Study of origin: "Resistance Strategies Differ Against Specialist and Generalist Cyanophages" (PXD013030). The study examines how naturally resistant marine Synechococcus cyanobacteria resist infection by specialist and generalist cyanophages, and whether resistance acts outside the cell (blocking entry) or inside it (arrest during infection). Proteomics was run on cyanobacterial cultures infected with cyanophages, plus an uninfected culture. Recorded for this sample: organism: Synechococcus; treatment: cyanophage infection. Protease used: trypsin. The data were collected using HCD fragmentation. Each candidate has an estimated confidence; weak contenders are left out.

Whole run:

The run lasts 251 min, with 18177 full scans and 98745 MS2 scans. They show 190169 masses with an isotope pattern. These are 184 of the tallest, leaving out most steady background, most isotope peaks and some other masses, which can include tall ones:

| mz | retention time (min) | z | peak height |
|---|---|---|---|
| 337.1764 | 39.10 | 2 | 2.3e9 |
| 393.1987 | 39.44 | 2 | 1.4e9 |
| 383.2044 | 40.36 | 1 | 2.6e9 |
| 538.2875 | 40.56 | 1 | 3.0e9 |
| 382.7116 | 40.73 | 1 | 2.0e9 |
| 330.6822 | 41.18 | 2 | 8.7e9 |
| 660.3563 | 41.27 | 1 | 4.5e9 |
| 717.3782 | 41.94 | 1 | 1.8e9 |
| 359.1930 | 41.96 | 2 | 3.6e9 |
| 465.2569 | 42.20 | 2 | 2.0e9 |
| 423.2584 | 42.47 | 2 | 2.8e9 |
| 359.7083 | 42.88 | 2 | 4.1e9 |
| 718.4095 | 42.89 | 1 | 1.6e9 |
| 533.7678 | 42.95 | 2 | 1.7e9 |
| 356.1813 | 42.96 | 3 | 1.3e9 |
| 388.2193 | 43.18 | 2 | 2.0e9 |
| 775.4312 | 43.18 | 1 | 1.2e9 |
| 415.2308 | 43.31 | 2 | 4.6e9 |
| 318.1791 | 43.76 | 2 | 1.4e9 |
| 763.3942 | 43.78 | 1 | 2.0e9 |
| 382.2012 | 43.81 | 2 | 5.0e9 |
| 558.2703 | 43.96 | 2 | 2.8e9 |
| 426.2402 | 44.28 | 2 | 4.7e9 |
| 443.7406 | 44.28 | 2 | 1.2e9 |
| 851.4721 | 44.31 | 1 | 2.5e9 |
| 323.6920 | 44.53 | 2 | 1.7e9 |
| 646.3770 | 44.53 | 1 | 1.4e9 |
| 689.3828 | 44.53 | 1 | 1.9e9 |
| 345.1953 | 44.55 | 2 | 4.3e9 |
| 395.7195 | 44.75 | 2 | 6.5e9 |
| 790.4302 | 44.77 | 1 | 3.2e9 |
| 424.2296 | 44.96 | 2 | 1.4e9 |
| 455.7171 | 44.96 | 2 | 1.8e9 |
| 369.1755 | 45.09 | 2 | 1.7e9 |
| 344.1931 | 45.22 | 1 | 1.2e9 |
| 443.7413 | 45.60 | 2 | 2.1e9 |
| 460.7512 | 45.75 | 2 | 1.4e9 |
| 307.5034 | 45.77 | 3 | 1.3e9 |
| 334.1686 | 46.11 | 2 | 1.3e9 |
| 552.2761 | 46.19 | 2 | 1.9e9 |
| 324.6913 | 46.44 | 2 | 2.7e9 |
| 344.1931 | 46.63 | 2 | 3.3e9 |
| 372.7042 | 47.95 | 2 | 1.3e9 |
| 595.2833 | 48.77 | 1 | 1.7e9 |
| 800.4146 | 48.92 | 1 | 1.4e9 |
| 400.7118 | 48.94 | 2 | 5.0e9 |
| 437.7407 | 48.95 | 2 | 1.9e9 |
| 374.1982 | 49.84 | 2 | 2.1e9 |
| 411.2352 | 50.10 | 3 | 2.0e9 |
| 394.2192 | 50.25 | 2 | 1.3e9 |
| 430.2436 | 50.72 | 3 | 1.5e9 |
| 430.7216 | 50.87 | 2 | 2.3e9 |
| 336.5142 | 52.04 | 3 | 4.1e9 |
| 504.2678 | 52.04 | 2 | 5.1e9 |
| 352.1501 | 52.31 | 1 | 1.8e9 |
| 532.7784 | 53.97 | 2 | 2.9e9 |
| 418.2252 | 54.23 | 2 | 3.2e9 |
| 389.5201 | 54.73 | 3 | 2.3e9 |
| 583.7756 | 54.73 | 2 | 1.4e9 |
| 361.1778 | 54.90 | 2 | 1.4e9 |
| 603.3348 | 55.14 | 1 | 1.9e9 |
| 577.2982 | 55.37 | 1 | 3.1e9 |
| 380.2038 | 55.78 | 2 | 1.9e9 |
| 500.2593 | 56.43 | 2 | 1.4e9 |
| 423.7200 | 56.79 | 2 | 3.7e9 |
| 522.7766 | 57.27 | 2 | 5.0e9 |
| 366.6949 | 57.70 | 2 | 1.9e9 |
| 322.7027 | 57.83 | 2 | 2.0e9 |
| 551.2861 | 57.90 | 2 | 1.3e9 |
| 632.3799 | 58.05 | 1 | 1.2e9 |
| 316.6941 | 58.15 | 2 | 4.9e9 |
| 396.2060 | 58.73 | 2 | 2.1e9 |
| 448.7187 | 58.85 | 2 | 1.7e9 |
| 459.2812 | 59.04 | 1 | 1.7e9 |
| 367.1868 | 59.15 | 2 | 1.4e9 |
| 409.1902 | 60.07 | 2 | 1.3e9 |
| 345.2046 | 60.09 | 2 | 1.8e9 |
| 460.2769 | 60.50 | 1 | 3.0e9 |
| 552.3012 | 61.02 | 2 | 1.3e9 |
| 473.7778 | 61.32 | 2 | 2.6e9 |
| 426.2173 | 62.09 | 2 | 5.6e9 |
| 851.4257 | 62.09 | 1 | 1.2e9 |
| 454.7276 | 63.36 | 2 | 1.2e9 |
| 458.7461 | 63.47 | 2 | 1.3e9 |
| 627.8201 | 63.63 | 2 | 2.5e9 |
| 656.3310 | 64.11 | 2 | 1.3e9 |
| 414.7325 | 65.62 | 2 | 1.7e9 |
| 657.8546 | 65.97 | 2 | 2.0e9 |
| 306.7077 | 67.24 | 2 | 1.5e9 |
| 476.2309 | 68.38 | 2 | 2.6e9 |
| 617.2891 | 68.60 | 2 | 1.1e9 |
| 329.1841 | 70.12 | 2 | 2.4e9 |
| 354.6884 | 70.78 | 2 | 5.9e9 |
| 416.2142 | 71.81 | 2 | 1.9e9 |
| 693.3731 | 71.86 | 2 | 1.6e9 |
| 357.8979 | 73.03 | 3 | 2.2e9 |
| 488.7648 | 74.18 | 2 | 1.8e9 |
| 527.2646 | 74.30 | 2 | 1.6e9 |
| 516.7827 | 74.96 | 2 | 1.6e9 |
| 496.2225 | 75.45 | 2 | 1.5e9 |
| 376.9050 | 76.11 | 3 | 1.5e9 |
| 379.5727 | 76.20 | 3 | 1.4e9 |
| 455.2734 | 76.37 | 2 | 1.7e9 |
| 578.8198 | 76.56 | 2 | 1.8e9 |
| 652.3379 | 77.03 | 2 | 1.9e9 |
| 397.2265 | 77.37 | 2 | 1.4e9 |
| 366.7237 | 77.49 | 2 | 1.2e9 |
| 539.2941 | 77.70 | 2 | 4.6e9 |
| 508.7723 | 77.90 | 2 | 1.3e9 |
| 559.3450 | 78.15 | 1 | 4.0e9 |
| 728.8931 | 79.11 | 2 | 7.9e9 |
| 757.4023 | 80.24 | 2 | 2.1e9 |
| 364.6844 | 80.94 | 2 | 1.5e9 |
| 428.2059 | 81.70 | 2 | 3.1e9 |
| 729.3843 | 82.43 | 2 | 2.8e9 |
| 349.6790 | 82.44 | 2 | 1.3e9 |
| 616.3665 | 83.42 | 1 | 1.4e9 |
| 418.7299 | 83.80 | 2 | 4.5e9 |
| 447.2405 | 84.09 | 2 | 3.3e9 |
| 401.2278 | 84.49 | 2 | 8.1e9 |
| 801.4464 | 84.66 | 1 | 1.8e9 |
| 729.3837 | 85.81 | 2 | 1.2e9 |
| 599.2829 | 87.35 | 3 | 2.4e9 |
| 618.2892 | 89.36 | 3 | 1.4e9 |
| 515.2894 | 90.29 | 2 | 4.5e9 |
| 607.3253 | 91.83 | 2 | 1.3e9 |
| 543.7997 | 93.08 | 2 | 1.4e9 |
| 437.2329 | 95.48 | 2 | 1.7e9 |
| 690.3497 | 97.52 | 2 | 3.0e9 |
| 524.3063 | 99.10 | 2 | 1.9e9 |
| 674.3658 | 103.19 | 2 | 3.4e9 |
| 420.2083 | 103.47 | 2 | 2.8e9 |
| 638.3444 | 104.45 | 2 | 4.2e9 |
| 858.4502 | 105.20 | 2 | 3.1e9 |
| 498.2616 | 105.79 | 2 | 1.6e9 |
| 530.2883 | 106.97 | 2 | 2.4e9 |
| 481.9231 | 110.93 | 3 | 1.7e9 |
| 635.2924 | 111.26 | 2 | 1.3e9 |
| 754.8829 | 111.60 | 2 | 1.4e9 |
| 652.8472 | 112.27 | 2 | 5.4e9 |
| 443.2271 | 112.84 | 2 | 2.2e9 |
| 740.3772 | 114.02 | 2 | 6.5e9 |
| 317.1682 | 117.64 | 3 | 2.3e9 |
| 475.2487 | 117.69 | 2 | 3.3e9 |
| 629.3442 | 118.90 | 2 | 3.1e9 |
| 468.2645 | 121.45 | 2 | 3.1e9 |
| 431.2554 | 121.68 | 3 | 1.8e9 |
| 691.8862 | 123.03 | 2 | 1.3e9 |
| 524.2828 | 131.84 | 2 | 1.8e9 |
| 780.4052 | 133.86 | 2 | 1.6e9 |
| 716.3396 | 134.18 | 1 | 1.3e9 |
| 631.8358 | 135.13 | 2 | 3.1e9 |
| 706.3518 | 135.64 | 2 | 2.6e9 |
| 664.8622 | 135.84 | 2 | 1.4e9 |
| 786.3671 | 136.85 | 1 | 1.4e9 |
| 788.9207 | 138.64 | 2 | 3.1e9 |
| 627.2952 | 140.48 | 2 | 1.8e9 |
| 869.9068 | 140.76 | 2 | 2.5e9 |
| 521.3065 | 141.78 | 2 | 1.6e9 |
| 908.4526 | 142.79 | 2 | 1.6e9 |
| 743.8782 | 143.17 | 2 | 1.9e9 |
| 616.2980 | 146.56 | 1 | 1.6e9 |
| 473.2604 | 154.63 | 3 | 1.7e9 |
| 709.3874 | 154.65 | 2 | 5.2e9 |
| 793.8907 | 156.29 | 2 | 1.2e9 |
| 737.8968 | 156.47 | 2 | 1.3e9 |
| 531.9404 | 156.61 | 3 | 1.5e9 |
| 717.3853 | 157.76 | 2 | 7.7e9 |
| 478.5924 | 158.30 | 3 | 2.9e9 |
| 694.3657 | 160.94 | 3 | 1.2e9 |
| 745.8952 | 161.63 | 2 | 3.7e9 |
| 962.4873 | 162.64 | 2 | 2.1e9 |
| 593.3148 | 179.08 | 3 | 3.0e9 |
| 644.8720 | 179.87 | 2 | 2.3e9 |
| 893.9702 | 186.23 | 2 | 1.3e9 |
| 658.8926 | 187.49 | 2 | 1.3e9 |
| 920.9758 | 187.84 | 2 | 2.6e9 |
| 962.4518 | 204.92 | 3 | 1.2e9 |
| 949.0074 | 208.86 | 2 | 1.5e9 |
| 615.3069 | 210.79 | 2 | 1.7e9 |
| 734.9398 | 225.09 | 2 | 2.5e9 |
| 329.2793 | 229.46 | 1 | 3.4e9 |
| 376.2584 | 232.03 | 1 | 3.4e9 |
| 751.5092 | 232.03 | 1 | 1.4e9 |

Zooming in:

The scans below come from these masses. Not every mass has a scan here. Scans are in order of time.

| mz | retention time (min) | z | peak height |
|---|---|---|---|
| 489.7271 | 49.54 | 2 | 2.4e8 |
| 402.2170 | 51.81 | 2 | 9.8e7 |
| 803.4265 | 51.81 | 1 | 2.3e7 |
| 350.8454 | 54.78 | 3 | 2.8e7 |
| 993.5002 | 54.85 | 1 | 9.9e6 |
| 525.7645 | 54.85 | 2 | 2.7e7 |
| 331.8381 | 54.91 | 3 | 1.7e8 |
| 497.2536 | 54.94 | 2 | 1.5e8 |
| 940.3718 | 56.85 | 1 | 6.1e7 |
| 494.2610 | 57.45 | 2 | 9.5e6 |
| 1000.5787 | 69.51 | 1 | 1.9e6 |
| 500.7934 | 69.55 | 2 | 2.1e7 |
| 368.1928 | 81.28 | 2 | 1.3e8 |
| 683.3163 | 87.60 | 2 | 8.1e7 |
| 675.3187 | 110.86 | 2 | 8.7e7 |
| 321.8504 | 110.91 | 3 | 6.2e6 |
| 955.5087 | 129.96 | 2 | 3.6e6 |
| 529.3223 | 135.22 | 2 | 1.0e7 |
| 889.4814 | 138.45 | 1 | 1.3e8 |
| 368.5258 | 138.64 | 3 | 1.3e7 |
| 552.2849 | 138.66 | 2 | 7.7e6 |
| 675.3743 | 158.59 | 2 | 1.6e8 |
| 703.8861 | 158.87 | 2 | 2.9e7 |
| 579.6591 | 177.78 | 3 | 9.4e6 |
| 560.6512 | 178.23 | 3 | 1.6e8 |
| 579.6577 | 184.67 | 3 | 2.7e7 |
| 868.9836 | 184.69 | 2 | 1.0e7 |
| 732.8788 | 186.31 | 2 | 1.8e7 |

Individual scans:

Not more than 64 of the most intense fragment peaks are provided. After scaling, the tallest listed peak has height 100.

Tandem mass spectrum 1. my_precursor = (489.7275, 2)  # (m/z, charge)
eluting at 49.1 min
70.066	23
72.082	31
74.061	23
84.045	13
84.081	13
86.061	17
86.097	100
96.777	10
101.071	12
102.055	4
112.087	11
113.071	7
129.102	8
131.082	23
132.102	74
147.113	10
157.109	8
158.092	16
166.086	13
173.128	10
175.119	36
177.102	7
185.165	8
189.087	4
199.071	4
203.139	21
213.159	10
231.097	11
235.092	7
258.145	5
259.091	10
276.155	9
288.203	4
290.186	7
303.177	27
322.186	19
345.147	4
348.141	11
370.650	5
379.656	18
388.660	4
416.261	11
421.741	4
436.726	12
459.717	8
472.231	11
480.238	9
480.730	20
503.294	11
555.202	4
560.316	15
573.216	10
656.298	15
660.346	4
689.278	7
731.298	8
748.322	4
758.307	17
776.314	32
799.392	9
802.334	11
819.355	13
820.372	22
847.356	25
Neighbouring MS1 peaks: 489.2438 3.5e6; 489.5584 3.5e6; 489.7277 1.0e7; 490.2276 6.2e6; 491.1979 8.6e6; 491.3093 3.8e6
Peak labels:
132.10 → y1
203.14 → y2
820.37 → y8
689.28 → b6
345.15 → b6++
776.31 → b7
388.66 → b7++
847.36 → b8
758.31 → b7-H2O
379.66 → b7-H2O++
131.08 → a1
748.32 → a7
819.36 → a8
480.73 → precursor-H2O++
74.06 → imm(T)
86.10 → imm(L/I)
112.09 → imm(R-NH3)
Call: (+57.02)-TGDRDSSAL (25%) / TGD(+57.02)RDSSAL (5%) / TGDRD(+57.02)SSAL (5%)

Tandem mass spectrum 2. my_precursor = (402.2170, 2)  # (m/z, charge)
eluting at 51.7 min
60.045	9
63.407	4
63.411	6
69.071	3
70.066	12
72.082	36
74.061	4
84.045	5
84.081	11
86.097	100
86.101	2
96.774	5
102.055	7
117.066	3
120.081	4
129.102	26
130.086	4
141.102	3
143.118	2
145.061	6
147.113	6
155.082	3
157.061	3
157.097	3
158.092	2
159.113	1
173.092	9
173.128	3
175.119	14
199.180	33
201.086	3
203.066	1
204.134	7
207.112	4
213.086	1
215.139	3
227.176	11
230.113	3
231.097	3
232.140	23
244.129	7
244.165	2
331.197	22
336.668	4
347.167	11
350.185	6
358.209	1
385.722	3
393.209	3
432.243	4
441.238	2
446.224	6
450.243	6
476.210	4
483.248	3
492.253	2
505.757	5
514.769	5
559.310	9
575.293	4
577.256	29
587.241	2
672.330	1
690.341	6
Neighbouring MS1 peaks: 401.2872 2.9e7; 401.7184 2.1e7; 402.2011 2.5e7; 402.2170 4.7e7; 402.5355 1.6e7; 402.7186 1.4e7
Peak labels:
175.12 → y1
232.14 → y2
347.17 → y3
476.21 → y4
577.26 → y5
690.34 → y6
227.18 → b2
158.09 → y1-NH3
672.33 → y6-H2O
336.67 → y6-H2O++
199.18 → a2
393.21 → precursor-H2O++
213.09 → int TE-H2O
215.14 → int LT
231.10 → int TE
74.06 → imm(T)
84.05 → imm(E-H2O)
86.10 → imm(L/I)
102.06 → imm(E)
Call: ILTEN(+0.98)GR (90%) / LLTDEGR (5%)

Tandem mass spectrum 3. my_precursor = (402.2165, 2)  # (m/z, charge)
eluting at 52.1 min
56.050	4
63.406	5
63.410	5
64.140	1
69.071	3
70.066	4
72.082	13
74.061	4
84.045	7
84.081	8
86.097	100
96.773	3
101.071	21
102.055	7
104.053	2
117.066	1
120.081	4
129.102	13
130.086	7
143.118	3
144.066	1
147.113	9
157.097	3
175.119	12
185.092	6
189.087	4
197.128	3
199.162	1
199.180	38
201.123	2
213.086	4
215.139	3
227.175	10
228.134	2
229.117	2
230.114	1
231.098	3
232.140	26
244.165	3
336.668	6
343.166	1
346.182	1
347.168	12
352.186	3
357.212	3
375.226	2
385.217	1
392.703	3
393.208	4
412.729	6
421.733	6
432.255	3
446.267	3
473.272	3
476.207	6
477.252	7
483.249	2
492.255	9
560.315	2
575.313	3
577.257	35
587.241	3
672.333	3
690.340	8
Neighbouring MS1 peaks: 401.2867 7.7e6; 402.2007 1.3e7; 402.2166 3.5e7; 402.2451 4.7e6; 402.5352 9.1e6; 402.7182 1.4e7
The same precursor as scan 2 and at about the same time. Recurring here: scan 2's b2, y1, y2, y3, y4, y5 and y6.
Peak labels:
175.12 → y1
232.14 → y2
347.17 → y3
476.21 → y4
577.26 → y5
690.34 → y6
227.18 → b2
672.33 → y6-H2O
336.67 → y6-H2O++
199.18 → a2
393.21 → precursor-H2O++
197.13 → int LT-H2O
213.09 → int TE-H2O
215.14 → int LT
231.10 → int TE
74.06 → imm(T)
84.05 → imm(E-H2O)
86.10 → imm(L/I)
102.06 → imm(E)
Call: ILTEN(+0.98)GR (90%) / LLTDEGR (5%)

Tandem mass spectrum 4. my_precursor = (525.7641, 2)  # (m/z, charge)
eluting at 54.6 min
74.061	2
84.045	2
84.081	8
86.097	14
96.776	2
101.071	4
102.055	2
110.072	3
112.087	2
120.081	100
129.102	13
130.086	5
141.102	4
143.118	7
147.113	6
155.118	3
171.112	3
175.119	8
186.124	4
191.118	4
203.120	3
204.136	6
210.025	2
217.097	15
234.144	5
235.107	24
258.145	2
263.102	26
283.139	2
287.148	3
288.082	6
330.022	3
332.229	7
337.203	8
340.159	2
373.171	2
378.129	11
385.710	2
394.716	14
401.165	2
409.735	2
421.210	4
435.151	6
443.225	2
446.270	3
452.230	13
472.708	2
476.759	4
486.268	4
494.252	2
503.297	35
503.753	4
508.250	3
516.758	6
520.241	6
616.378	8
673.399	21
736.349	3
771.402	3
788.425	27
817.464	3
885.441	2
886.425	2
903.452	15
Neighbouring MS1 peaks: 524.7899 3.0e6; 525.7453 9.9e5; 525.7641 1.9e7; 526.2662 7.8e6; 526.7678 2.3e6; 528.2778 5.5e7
Peak labels:
147.11 → y1
332.23 → y2
446.27 → y3
503.30 → y4
616.38 → y5
673.40 → y6
337.20 → y6++
788.43 → y7
394.72 → y7++
903.45 → y8
452.23 → y8++
263.10 → b2
378.13 → b3
435.15 → b4
129.10 → y1-H2O
130.09 → y1-NH3
486.27 → y4-NH3
771.40 → y7-NH3
385.71 → y7-H2O++
885.44 → y8-H2O
886.43 → y8-NH3
443.23 → y8-H2O++
235.11 → a2
516.76 → precursor-H2O++
143.12 → int GL-CO
171.11 → int GL
288.08 → int DDG
401.17 → int DDGL
84.08 → imm(K-NH3)
86.10 → imm(L/I)
120.08 → imm(F)
Call: FDDGLGNK(+57.02)K (75%)

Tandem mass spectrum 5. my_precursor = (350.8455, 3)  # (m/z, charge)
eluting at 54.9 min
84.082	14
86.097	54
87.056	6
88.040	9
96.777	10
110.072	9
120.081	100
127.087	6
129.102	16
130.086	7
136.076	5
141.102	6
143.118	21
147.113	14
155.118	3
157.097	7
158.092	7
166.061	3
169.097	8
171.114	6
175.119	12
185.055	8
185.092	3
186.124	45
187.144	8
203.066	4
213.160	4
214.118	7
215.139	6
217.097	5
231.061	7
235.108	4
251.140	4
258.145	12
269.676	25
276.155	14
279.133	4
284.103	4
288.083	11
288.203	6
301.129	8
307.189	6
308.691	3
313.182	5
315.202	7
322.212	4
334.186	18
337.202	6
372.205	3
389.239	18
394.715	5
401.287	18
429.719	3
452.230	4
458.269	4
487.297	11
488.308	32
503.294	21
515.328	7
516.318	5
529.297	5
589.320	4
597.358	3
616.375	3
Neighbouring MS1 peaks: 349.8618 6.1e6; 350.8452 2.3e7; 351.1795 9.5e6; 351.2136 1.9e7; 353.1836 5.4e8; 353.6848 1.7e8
Peak labels:
147.11 → y1
503.29 → y4
616.38 → y5
308.69 → y5++
337.20 → y6++
394.72 → y7++
452.23 → y8++
129.10 → y1-H2O
130.09 → y1-NH3
315.20 → y2-NH3
235.11 → a2
288.08 → int DDG
84.08 → imm(K-NH3)
86.10 → imm(L/I)
87.06 → imm(N)
88.04 → imm(D)
120.08 → imm(F)
Call: FDDGLGNK(+57.02)K (75%)

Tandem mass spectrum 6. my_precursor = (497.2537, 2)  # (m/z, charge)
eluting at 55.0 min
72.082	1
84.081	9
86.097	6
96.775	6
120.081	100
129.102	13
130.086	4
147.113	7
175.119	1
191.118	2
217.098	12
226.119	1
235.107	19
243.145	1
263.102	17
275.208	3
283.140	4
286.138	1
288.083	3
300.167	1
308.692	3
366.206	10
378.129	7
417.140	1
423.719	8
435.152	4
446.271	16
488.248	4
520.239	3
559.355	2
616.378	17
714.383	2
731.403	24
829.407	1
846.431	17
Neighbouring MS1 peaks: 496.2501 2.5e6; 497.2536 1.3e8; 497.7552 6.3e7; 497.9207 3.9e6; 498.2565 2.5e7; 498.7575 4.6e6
Peak labels:
147.11 → y1
275.21 → y2
446.27 → y4
559.36 → y5
616.38 → y6
308.69 → y6++
731.40 → y7
366.21 → y7++
846.43 → y8
423.72 → y8++
263.10 → b2
378.13 → b3
435.15 → b4
129.10 → y1-H2O
130.09 → y1-NH3
714.38 → y7-NH3
829.41 → y8-NH3
417.14 → b4-H2O
235.11 → a2
488.25 → precursor-H2O++
243.15 → int NK
286.14 → int DGL
288.08 → int DDG
300.17 → int GNK
84.08 → imm(K-NH3)
86.10 → imm(L/I)
120.08 → imm(F)
Call: FDDGLGNKK (99%)

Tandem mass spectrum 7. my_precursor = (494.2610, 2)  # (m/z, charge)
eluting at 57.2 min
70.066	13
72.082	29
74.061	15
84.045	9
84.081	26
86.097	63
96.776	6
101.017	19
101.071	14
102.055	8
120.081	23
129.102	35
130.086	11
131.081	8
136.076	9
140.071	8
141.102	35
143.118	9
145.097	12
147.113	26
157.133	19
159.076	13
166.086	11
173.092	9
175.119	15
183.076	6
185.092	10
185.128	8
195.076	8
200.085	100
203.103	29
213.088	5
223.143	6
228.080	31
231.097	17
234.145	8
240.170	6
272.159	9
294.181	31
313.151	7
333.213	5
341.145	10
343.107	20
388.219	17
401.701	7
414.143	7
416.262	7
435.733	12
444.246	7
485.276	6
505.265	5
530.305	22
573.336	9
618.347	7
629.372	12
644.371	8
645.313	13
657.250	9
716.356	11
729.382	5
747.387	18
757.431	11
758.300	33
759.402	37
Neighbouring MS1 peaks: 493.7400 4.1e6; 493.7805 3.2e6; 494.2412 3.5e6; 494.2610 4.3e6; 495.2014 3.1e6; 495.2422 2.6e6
Peak labels:
147.11 → y1
388.22 → y4
645.31 → y7
716.36 → y8
159.08 → b2
272.16 → b3
485.28 → b6
129.10 → y1-H2O
130.09 → y1-NH3
131.08 → a2
70.07 → imm(P)
84.08 → imm(K-NH3)
86.10 → imm(L/I)
Call: SALAAADPSGK (99%)

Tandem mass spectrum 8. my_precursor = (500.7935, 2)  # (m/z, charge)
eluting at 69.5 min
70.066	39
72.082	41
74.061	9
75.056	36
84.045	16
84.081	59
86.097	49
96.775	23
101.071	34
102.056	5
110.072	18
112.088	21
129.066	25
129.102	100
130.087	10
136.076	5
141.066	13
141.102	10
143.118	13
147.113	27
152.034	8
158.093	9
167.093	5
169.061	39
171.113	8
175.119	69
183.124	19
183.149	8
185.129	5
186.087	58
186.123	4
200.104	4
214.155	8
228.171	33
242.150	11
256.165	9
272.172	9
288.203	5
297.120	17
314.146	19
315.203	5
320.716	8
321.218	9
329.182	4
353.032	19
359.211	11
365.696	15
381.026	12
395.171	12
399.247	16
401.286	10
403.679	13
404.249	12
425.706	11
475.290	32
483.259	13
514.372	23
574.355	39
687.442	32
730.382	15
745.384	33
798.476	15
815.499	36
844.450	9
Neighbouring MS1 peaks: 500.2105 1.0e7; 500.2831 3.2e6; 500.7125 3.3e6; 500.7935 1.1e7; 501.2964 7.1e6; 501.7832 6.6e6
Peak labels:
147.11 → y1
404.25 → y4
475.29 → y5
574.36 → y6
687.44 → y7
815.50 → y8
186.09 → b2
314.15 → b3
129.10 → y1-H2O
130.09 → y1-NH3
228.17 → y2-H2O
798.48 → y8-NH3
399.25 → y8-H2O++
169.06 → b2-NH3
297.12 → b3-NH3
158.09 → a2
329.18 → int VASA
72.08 → imm(V)
84.05 → imm(Q-NH3)
84.08 → imm(K-NH3)
86.10 → imm(L/I)
101.07 → imm(Q)
Call: GQQLVASAVK (99%)

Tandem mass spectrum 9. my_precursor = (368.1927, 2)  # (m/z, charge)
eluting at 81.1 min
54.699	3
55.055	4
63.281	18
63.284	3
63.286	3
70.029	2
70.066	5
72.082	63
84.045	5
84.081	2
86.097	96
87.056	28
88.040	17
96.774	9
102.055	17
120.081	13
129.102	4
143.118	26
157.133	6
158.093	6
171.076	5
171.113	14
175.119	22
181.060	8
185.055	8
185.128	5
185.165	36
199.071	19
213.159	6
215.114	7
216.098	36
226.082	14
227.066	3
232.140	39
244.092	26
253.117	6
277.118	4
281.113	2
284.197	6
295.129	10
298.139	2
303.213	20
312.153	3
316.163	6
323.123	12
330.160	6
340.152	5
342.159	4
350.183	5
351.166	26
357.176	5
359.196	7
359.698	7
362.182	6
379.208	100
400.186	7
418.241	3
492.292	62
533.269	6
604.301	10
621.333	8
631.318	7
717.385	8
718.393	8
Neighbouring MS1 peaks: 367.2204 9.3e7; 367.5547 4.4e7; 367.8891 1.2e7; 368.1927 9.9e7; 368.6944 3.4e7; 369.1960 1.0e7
Peak labels:
175.12 → y1
232.14 → y2
379.21 → y3
492.29 → y4
244.09 → b3
357.18 → b4
158.09 → y1-NH3
215.11 → y2-NH3
362.18 → y3-NH3
226.08 → b3-H2O
216.10 → a3
86.10 → imm(L/I)
88.04 → imm(D)
120.08 → imm(F)
Call: GADIFGR (90%)
Looks chimeric with: VIAVLADDKR (3+), giving b2 213.16, b3 284.20, y2 303.21, y3 418.24, y4 533.27, y5 604.30, y6 717.39

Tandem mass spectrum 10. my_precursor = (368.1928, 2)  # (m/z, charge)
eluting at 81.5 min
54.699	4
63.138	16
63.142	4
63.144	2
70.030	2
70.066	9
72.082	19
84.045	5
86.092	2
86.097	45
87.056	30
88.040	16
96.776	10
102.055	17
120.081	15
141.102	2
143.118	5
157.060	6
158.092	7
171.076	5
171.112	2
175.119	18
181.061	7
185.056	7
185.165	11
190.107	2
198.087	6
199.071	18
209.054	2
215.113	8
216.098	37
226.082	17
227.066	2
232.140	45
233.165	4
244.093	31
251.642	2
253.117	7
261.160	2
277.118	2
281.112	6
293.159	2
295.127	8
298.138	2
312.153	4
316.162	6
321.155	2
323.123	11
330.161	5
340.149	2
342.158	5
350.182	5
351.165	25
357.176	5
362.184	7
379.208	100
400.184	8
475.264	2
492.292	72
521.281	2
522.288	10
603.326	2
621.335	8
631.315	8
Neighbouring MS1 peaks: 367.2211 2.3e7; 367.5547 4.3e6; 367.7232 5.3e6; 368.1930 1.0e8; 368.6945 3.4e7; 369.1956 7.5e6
Same precursor as scan 9 and at about the same time. Recurring here: scan 9's b3, b4, y1, y2, y3 and y4.
Peak labels:
175.12 → y1
232.14 → y2
379.21 → y3
492.29 → y4
244.09 → b3
357.18 → b4
158.09 → y1-NH3
215.11 → y2-NH3
362.18 → y3-NH3
475.26 → y4-NH3
226.08 → b3-H2O
216.10 → a3
233.17 → int IF-CO
261.16 → int IF
86.10 → imm(L/I)
88.04 → imm(D)
120.08 → imm(F)
Call: GADIFGR (90%)

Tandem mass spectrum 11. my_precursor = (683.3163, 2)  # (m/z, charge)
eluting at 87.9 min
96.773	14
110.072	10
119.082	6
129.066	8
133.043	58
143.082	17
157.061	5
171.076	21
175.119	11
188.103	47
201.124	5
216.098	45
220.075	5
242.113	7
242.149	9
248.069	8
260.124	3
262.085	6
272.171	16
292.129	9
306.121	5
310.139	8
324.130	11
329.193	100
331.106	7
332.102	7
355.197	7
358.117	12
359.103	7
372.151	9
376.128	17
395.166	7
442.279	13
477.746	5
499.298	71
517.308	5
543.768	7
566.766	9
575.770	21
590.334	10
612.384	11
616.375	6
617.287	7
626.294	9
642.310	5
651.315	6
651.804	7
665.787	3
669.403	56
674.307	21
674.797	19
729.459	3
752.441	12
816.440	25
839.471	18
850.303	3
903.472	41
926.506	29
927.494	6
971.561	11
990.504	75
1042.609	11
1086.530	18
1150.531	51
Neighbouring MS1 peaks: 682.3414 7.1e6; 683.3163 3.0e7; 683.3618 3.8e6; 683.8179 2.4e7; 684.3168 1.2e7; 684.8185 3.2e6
Peak labels:
175.12 → y1
272.17 → y2
329.19 → y3
442.28 → y4
499.30 → y5
612.38 → y6
669.40 → y7
816.44 → y8
903.47 → y9
990.50 → y10
1150.53 → y11
575.77 → y11++
626.29 → y12++
216.10 → b2
376.13 → b3
752.44 → y8-CH4SO
839.47 → y9-CH4SO
926.51 → y10-CH4SO
1086.53 → y11-CH4SO
543.77 → y11-CH4SO++
566.77 → y11-H2O++
617.29 → y12-H2O++
358.12 → b3-H2O
359.10 → b3-NH3
850.30 → b8-NH3
188.10 → a2
651.32 → precursor-CH4SO++
674.31 → precursor-H2O++
674.80 → precursor-NH3++
220.08 → int C(+57.02)S-CO
248.07 → int C(+57.02)S
262.09 → int TC(+57.02)
133.04 → imm(C(cam))
Call: NTC(+57.02)SSM(+15.99)GLGIGPR (99%)

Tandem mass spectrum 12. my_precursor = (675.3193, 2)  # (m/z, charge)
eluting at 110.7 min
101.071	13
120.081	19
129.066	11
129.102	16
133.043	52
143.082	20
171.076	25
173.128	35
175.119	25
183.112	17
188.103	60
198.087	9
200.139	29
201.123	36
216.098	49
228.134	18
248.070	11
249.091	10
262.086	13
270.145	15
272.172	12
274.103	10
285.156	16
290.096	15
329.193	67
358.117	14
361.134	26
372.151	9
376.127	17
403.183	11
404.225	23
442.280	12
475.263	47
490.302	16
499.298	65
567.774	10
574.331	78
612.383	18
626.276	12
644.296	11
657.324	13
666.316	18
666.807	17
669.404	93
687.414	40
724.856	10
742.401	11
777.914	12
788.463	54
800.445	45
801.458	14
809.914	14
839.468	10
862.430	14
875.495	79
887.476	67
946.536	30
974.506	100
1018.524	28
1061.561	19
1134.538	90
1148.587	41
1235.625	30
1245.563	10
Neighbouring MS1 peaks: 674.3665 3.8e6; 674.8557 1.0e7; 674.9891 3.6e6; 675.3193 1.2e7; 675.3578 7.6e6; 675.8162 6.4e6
Compared with scan 11, this peptide measures about 15.99 Da lighter. The peaks in common include scan 11's b3, y1, y2, y3, y4, y5, y6 and y7. Moved by the same mass, divided by the ion's charge: that scan's y8 to 800.45, y9 to 887.48, y10 to 974.51, y11 to 1134.54, y11++ to 567.77.
Peak labels:
175.12 → y1
272.17 → y2
329.19 → y3
442.28 → y4
499.30 → y5
612.38 → y6
669.40 → y7
800.45 → y8
887.48 → y9
974.51 → y10
1134.54 → y11
567.77 → y11++
216.10 → b2
376.13 → b3
198.09 → b2-H2O
358.12 → b3-H2O
188.10 → a2
666.32 → precursor-H2O++
666.81 → precursor-NH3++
228.13 → int GLG
248.07 → int C(+57.02)S
262.09 → int TC(+57.02)
133.04 → imm(C(cam))
Call: NTC(+57.02)SSMGLGIGPR (99%)

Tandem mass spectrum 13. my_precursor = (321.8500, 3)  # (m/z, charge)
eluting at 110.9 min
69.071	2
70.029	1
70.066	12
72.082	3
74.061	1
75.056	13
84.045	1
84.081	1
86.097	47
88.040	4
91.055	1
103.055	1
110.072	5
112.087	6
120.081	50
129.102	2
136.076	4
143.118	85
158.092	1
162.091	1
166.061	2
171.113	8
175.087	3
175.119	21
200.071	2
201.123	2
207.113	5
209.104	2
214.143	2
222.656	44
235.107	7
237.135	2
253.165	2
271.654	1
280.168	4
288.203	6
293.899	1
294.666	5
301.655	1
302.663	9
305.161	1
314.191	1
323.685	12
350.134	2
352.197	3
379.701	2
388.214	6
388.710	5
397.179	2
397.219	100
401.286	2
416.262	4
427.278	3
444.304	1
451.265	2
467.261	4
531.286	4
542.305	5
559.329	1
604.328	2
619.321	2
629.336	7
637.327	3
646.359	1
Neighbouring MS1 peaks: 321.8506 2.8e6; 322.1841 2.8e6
Peak labels:
175.12 → y1
444.30 → y3
222.66 → y3++
559.33 → y4
280.17 → y4++
646.36 → y5
323.69 → y5++
397.22 → y6++
171.11 → b2
158.09 → y1-NH3
314.19 → y2-NH3
427.28 → y3-NH3
214.14 → y3-NH3++
542.31 → y4-NH3
271.65 → y4-NH3++
629.34 → y5-NH3
388.21 → y6-H2O++
388.71 → y6-NH3++
143.12 → a2
207.11 → int FS-CO
235.11 → int FS
350.13 → int FSD
86.10 → imm(L/I)
88.04 → imm(D)
112.09 → imm(R-NH3)
120.08 → imm(F)
Call: GIFSDLRR (99%)

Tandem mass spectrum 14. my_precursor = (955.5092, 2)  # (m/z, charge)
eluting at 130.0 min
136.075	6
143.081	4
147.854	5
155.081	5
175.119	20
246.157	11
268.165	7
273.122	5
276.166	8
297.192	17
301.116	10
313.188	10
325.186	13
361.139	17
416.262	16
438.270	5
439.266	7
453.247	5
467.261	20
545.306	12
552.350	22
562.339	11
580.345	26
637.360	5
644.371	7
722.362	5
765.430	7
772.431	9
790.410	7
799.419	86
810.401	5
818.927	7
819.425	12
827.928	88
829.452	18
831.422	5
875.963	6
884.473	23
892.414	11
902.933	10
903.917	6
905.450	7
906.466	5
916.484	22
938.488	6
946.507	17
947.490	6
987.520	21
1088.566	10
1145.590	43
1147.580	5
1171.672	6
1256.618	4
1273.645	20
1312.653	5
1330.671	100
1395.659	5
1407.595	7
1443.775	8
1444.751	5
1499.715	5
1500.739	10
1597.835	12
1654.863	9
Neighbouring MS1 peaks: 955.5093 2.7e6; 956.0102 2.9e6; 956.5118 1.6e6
Peak labels:
175.12 → y1
246.16 → y2
416.26 → y4
545.31 → y5
644.37 → y6
772.43 → y8
829.45 → y9
916.48 → y10
987.52 → y11
1088.57 → y12
1145.59 → y13
1273.65 → y14
1330.67 → y15
1597.84 → y18
799.42 → y18++
1654.86 → y19
827.93 → y19++
884.47 → y20++
143.08 → b2
313.19 → b4
467.26 → b6
580.35 → b7
637.36 → b8
765.43 → b9
1256.62 → y14-NH3
1312.65 → y15-H2O
790.41 → y18-H2O++
818.93 → y19-H2O++
875.96 → y20-NH3++
562.34 → b7-H2O
906.47 → b11-NH3
439.27 → a6
552.35 → a7
946.51 → precursor-H2O++
155.08 → int GP
268.17 → int IGP
325.19 → int IGPG
453.25 → int PGIGQ
819.43 → y19-H2O++ isotope
Call: AAIGPGIGQGTASGGAVEGIAR (99%)

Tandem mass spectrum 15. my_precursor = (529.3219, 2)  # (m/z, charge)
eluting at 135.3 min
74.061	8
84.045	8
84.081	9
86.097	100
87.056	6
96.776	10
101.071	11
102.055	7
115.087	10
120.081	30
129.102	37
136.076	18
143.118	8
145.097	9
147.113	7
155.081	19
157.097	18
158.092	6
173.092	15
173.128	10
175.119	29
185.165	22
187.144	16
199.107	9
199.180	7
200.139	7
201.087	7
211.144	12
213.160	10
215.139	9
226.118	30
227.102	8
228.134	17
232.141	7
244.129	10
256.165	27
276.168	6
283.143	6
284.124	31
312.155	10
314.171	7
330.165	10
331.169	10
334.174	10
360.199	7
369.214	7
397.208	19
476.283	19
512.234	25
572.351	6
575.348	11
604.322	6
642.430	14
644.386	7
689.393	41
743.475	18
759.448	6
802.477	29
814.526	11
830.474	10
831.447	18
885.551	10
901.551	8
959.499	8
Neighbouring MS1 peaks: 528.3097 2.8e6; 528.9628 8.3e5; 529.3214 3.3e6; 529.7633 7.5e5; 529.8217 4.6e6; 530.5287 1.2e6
Peak labels:
175.12 → y1
276.17 → y2
476.28 → y4
575.35 → y5
689.39 → y6
802.48 → y7
901.55 → y8
157.10 → b2
256.17 → b3
158.09 → y1-NH3
129.10 → a2
74.06 → imm(T)
86.10 → imm(L/I)
87.06 → imm(N)
Call: GVVLNVSLTR (99%)

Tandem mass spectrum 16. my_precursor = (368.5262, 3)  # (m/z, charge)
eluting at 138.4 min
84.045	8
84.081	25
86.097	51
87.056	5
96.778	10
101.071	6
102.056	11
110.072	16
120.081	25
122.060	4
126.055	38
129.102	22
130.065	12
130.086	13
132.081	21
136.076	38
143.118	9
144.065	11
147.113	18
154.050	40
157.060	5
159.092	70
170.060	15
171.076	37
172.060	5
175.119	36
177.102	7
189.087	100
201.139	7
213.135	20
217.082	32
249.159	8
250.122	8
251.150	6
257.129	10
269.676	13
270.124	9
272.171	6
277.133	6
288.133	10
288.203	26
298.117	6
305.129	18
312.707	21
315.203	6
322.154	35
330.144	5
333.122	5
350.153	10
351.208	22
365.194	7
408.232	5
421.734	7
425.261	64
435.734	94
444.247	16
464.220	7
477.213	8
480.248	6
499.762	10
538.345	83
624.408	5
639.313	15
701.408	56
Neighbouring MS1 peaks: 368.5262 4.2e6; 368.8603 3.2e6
Peak labels:
175.12 → y1
288.20 → y2
425.26 → y3
213.14 → y3++
538.35 → y4
269.68 → y4++
701.41 → y5
351.21 → y5++
444.25 → y6++
217.08 → b2
408.23 → y3-NH3
435.73 → y6-NH3++
499.76 → y7-H2O++
189.09 → a2
251.15 → int LH
84.05 → imm(E-H2O)
86.10 → imm(L/I)
102.06 → imm(E)
110.07 → imm(H)
136.08 → imm(Y)
159.09 → imm(W)
Call: SEWYLHLR (99%)

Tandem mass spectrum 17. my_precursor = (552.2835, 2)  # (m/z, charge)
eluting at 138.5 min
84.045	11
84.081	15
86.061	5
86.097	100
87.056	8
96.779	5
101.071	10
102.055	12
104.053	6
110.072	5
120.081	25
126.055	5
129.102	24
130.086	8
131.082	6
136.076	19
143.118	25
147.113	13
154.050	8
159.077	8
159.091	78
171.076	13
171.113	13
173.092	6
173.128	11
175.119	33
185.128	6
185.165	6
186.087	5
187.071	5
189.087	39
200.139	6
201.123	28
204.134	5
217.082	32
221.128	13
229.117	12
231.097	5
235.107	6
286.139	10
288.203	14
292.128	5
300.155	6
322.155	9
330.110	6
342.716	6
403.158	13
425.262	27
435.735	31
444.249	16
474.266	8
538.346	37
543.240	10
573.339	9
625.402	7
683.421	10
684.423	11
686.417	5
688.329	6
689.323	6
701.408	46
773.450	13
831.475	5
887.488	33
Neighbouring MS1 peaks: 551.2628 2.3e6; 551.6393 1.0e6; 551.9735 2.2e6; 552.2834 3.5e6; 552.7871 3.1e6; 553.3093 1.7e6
The same neutral mass as scan 16, in a different charge state and at about the same time. Shared peaks include scan 16's b2, y1, y2, y3, y4, y5 and y6++.
Peak labels:
175.12 → y1
288.20 → y2
425.26 → y3
538.35 → y4
701.41 → y5
887.49 → y6
444.25 → y6++
217.08 → b2
403.16 → b3
435.74 → y6-NH3++
189.09 → a2
84.05 → imm(E-H2O)
86.10 → imm(L/I)
102.06 → imm(E)
110.07 → imm(H)
136.08 → imm(Y)
159.09 → imm(W)
Call: SEWYLHLR (99%)

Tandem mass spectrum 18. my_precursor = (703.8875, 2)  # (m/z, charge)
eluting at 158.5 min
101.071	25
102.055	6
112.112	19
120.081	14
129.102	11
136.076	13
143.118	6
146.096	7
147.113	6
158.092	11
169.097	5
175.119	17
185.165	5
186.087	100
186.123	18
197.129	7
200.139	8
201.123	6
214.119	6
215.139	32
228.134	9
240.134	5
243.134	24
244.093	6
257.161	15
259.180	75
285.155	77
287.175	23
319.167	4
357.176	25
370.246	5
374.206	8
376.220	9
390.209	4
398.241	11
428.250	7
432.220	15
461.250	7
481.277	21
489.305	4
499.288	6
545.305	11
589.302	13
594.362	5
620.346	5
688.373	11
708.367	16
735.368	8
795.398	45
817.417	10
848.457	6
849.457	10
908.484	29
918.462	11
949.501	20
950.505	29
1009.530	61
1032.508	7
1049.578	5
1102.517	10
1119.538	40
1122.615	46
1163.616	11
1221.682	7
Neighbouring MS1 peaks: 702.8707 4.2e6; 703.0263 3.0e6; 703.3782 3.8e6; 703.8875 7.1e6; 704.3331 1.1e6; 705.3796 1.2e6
Peak labels:
175.12 → y1
432.22 → y4
545.31 → y5
708.37 → y6
795.40 → y7
908.48 → y8
1009.53 → y9
1122.62 → y10
1221.68 → y11
186.09 → b2
285.16 → b3
398.24 → b4
499.29 → b5
481.28 → b5-H2O
594.36 → b6-H2O
101.07 → a1
158.09 → a2
257.16 → a3
370.25 → a4
197.13 → int IT-H2O
201.12 → int LS
215.14 → int IT
102.06 → imm(E)
136.08 → imm(Y)
Call: (+57.02)-AGVITLSYLGAER (70%)

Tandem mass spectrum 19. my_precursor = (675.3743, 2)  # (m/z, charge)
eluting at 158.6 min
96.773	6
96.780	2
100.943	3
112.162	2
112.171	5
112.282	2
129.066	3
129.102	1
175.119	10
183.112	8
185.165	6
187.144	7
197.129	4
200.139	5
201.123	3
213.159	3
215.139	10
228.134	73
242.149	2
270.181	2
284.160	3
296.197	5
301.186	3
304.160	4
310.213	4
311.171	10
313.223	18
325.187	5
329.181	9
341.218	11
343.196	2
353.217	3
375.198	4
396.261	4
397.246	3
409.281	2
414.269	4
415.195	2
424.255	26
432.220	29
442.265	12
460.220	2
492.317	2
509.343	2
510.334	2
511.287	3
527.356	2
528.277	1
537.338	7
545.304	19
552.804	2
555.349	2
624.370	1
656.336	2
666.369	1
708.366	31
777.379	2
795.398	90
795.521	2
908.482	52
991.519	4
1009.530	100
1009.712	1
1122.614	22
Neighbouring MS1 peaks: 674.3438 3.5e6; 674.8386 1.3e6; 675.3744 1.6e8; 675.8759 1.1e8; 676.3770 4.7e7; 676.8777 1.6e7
Peak labels:
175.12 → y1
304.16 → y2
375.20 → y3
432.22 → y4
545.30 → y5
708.37 → y6
795.40 → y7
908.48 → y8
1009.53 → y9
1122.61 → y10
129.07 → b2
228.13 → b3
341.22 → b4
442.27 → b5
555.35 → b6
415.20 → y4-NH3
528.28 → y5-NH3
991.52 → y9-H2O
552.80 → y10-H2O++
424.26 → b5-H2O
537.34 → b6-H2O
624.37 → b7-H2O
200.14 → a3
313.22 → a4
414.27 → a5
527.36 → a6
666.37 → precursor-H2O++
183.11 → int LS-H2O
185.17 → int VI-CO
187.14 → int IT-CO
197.13 → int IT-H2O
201.12 → int LS
213.16 → int VI
215.14 → int IT
242.15 → int LGA
270.18 → int GVI
Call: AGVITLSYLGAER (99%)

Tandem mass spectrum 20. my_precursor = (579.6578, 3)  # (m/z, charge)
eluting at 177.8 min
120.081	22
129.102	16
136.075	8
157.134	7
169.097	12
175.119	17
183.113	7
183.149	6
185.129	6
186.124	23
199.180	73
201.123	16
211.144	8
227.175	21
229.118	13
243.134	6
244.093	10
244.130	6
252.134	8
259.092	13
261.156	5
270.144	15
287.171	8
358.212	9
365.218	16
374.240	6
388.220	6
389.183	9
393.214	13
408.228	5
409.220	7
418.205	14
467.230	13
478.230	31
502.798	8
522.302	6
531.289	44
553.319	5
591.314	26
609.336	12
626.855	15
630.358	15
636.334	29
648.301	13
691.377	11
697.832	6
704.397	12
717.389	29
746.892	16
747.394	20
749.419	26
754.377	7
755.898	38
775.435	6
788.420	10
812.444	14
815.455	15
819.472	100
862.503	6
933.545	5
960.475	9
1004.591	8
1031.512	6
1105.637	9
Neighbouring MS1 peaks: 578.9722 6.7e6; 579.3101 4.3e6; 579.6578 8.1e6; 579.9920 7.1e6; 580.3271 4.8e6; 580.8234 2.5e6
Peak labels:
175.12 → y1
409.22 → y3
522.30 → y4
609.34 → y5
819.47 → y7
1004.59 → y8
502.80 → y8++
1105.64 → y9
553.32 → y9++
626.86 → y10++
691.38 → y11++
755.90 → y12++
812.44 → y13++
227.18 → b2
746.89 → y12-H2O++
199.18 → a2
183.11 → int LS-H2O
183.15 → int PL-CO
201.12 → int LS
211.14 → int PL
243.13 → int IE
259.09 → int EE
287.17 → int TK(+57.02)
531.29 → int FTK(+57.02)P
120.08 → imm(F)
747.39 → y12-H2O++ isotope
Call: IIEEFTK(+57.02)PLSLSFR (90%)

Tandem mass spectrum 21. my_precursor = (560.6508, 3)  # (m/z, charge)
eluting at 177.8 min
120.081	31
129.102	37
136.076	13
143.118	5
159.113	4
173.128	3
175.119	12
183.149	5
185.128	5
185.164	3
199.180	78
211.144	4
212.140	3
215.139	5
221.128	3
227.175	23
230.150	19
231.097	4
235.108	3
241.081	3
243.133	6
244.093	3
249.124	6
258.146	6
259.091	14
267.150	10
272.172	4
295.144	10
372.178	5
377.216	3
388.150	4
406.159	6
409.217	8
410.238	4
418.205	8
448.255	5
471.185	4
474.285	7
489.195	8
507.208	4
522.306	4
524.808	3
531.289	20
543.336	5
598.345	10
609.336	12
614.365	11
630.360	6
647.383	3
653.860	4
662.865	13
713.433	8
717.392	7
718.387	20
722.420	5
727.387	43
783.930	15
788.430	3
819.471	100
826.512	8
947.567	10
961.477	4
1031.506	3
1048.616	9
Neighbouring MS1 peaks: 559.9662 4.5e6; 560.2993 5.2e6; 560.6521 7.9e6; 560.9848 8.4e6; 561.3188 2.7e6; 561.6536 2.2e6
Compared with scan 20, the neutral mass is about 57.02 Da lighter. The peaks in common include scan 20's b2, y1, y3, y4, y5 and y7. Moved by the same mass, divided by the ion's charge: that scan's y8 to 947.57, y8++ to 474.29, y9 to 1048.62, y9++ to 524.81, y10++ to 598.35.
Peak labels:
175.12 → y1
409.22 → y3
522.31 → y4
609.34 → y5
722.42 → y6
819.47 → y7
410.24 → y7++
947.57 → y8
474.29 → y8++
1048.62 → y9
524.81 → y9++
598.35 → y10++
662.87 → y11++
727.39 → y12++
783.93 → y13++
227.18 → b2
653.86 → y11-H2O++
718.39 → y12-H2O++
199.18 → a2
183.15 → int PL-CO
211.14 → int PL
212.14 → int TK-H2O
215.14 → int IE-CO
221.13 → int FT-CO
230.15 → int TK
231.10 → int EE-CO
235.11 → int SF
241.08 → int EE-H2O
243.13 → int IE
249.12 → int FT
259.09 → int EE
372.18 → int IEE
377.22 → int FTK
388.15 → int EEF-H2O
406.16 → int EEF
507.21 → int EEFT
120.08 → imm(F)
Call: IIEEFTKPLSLSFR (99%)

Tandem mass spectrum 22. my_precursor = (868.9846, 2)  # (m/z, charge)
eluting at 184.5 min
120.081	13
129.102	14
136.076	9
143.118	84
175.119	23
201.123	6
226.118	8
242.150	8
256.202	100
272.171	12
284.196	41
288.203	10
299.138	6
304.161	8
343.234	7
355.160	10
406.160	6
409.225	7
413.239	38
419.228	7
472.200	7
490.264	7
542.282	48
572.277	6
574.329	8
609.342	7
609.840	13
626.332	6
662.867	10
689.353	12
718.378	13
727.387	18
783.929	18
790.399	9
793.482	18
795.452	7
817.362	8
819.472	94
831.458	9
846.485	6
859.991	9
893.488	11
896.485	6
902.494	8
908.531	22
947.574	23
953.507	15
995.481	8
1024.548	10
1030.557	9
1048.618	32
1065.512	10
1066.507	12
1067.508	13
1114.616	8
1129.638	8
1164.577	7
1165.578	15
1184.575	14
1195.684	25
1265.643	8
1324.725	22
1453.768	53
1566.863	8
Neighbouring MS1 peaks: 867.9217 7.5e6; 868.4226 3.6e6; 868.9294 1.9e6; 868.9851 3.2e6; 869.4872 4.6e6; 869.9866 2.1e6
The same neutral mass as scan 20, at another charge, but 7 min later. A modification may sit on another residue here, which would move the fragments between the two sites. The peaks in common include scan 20's y1, y5 and y7.
Peak labels:
175.12 → y1
609.34 → y5
819.47 → y7
947.57 → y8
1048.62 → y9
1195.68 → y10
1324.73 → y11
662.87 → y11++
1453.77 → y12
727.39 → y12++
1566.86 → y13
783.93 → y13++
284.20 → b2
413.24 → b3
542.28 → b4
689.35 → b5
790.40 → b6
718.38 → y12-H2O++
143.12 → a1
256.20 → a2
201.12 → int LS
406.16 → int EEF
120.08 → imm(F)
Call: (+57.02)-IIEEFTKPLSLSFR (85%)

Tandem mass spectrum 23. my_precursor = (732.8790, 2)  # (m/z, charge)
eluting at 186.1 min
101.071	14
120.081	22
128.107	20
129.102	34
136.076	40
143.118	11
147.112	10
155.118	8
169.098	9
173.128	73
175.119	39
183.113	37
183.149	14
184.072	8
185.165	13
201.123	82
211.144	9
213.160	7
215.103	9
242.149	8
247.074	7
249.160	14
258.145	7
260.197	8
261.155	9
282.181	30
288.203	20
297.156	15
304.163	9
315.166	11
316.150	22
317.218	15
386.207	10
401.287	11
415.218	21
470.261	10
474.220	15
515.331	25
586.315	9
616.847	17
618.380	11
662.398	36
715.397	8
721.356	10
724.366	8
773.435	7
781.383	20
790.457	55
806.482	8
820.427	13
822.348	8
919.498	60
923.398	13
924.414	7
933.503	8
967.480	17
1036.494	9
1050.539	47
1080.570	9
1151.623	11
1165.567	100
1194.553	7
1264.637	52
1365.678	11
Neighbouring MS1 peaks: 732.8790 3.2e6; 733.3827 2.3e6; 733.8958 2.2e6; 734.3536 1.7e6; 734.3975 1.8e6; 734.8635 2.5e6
Peak labels:
175.12 → y1
288.20 → y2
401.29 → y3
515.33 → y4
662.40 → y5
790.46 → y6
919.50 → y7
1050.54 → y8
1165.57 → y9
1264.64 → y10
1365.68 → y11
201.12 → b2
415.22 → b4
773.44 → y6-NH3
183.11 → b2-H2O
282.18 → b3-H2O
173.13 → a2
724.37 → precursor-NH3++
215.10 → int VD
247.07 → int DM
316.15 → int TVD
101.07 → imm(Q)
120.08 → imm(F)
Call: VTVDMEQFNLLR (99%)

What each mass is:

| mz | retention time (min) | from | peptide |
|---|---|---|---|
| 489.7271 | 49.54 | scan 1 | (+57.02)-TGDRDSSAL (only a guess) |
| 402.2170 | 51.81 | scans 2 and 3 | ILTEN(+0.98)GR |
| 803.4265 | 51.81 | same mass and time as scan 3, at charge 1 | ILTEN(+0.98)GR |
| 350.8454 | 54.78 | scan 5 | FDDGLGNK(+57.02)K (uncertain) |
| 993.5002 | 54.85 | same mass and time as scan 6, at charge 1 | FDDGLGNKK |
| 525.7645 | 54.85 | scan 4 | FDDGLGNK(+57.02)K (uncertain) |
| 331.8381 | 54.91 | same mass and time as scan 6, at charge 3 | FDDGLGNKK |
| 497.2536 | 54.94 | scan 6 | FDDGLGNKK |
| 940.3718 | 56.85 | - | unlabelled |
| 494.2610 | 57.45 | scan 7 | SALAAADPSGK |
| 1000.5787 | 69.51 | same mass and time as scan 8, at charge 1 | GQQLVASAVK |
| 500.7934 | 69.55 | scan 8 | GQQLVASAVK |
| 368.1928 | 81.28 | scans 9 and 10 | GADIFGR |
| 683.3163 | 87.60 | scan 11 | NTC(+57.02)SSM(+15.99)GLGIGPR |
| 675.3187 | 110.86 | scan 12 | NTC(+57.02)SSMGLGIGPR |
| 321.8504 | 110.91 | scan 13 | GIFSDLRR |
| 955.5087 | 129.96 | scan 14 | AAIGPGIGQGTASGGAVEGIAR |
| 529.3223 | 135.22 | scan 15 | GVVLNVSLTR |
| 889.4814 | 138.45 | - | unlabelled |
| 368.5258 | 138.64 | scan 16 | SEWYLHLR |
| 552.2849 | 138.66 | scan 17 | SEWYLHLR |
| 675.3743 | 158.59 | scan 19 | AGVITLSYLGAER |
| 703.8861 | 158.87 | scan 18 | (+57.02)-AGVITLSYLGAER (uncertain) |
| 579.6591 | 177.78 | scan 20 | IIEEFTK(+57.02)PLSLSFR |
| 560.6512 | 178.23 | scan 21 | IIEEFTKPLSLSFR |
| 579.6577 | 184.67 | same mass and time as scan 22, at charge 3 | (+57.02)-IIEEFTKPLSLSFR |
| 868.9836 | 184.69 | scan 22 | (+57.02)-IIEEFTKPLSLSFR |
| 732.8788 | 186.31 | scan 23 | VTVDMEQFNLLR |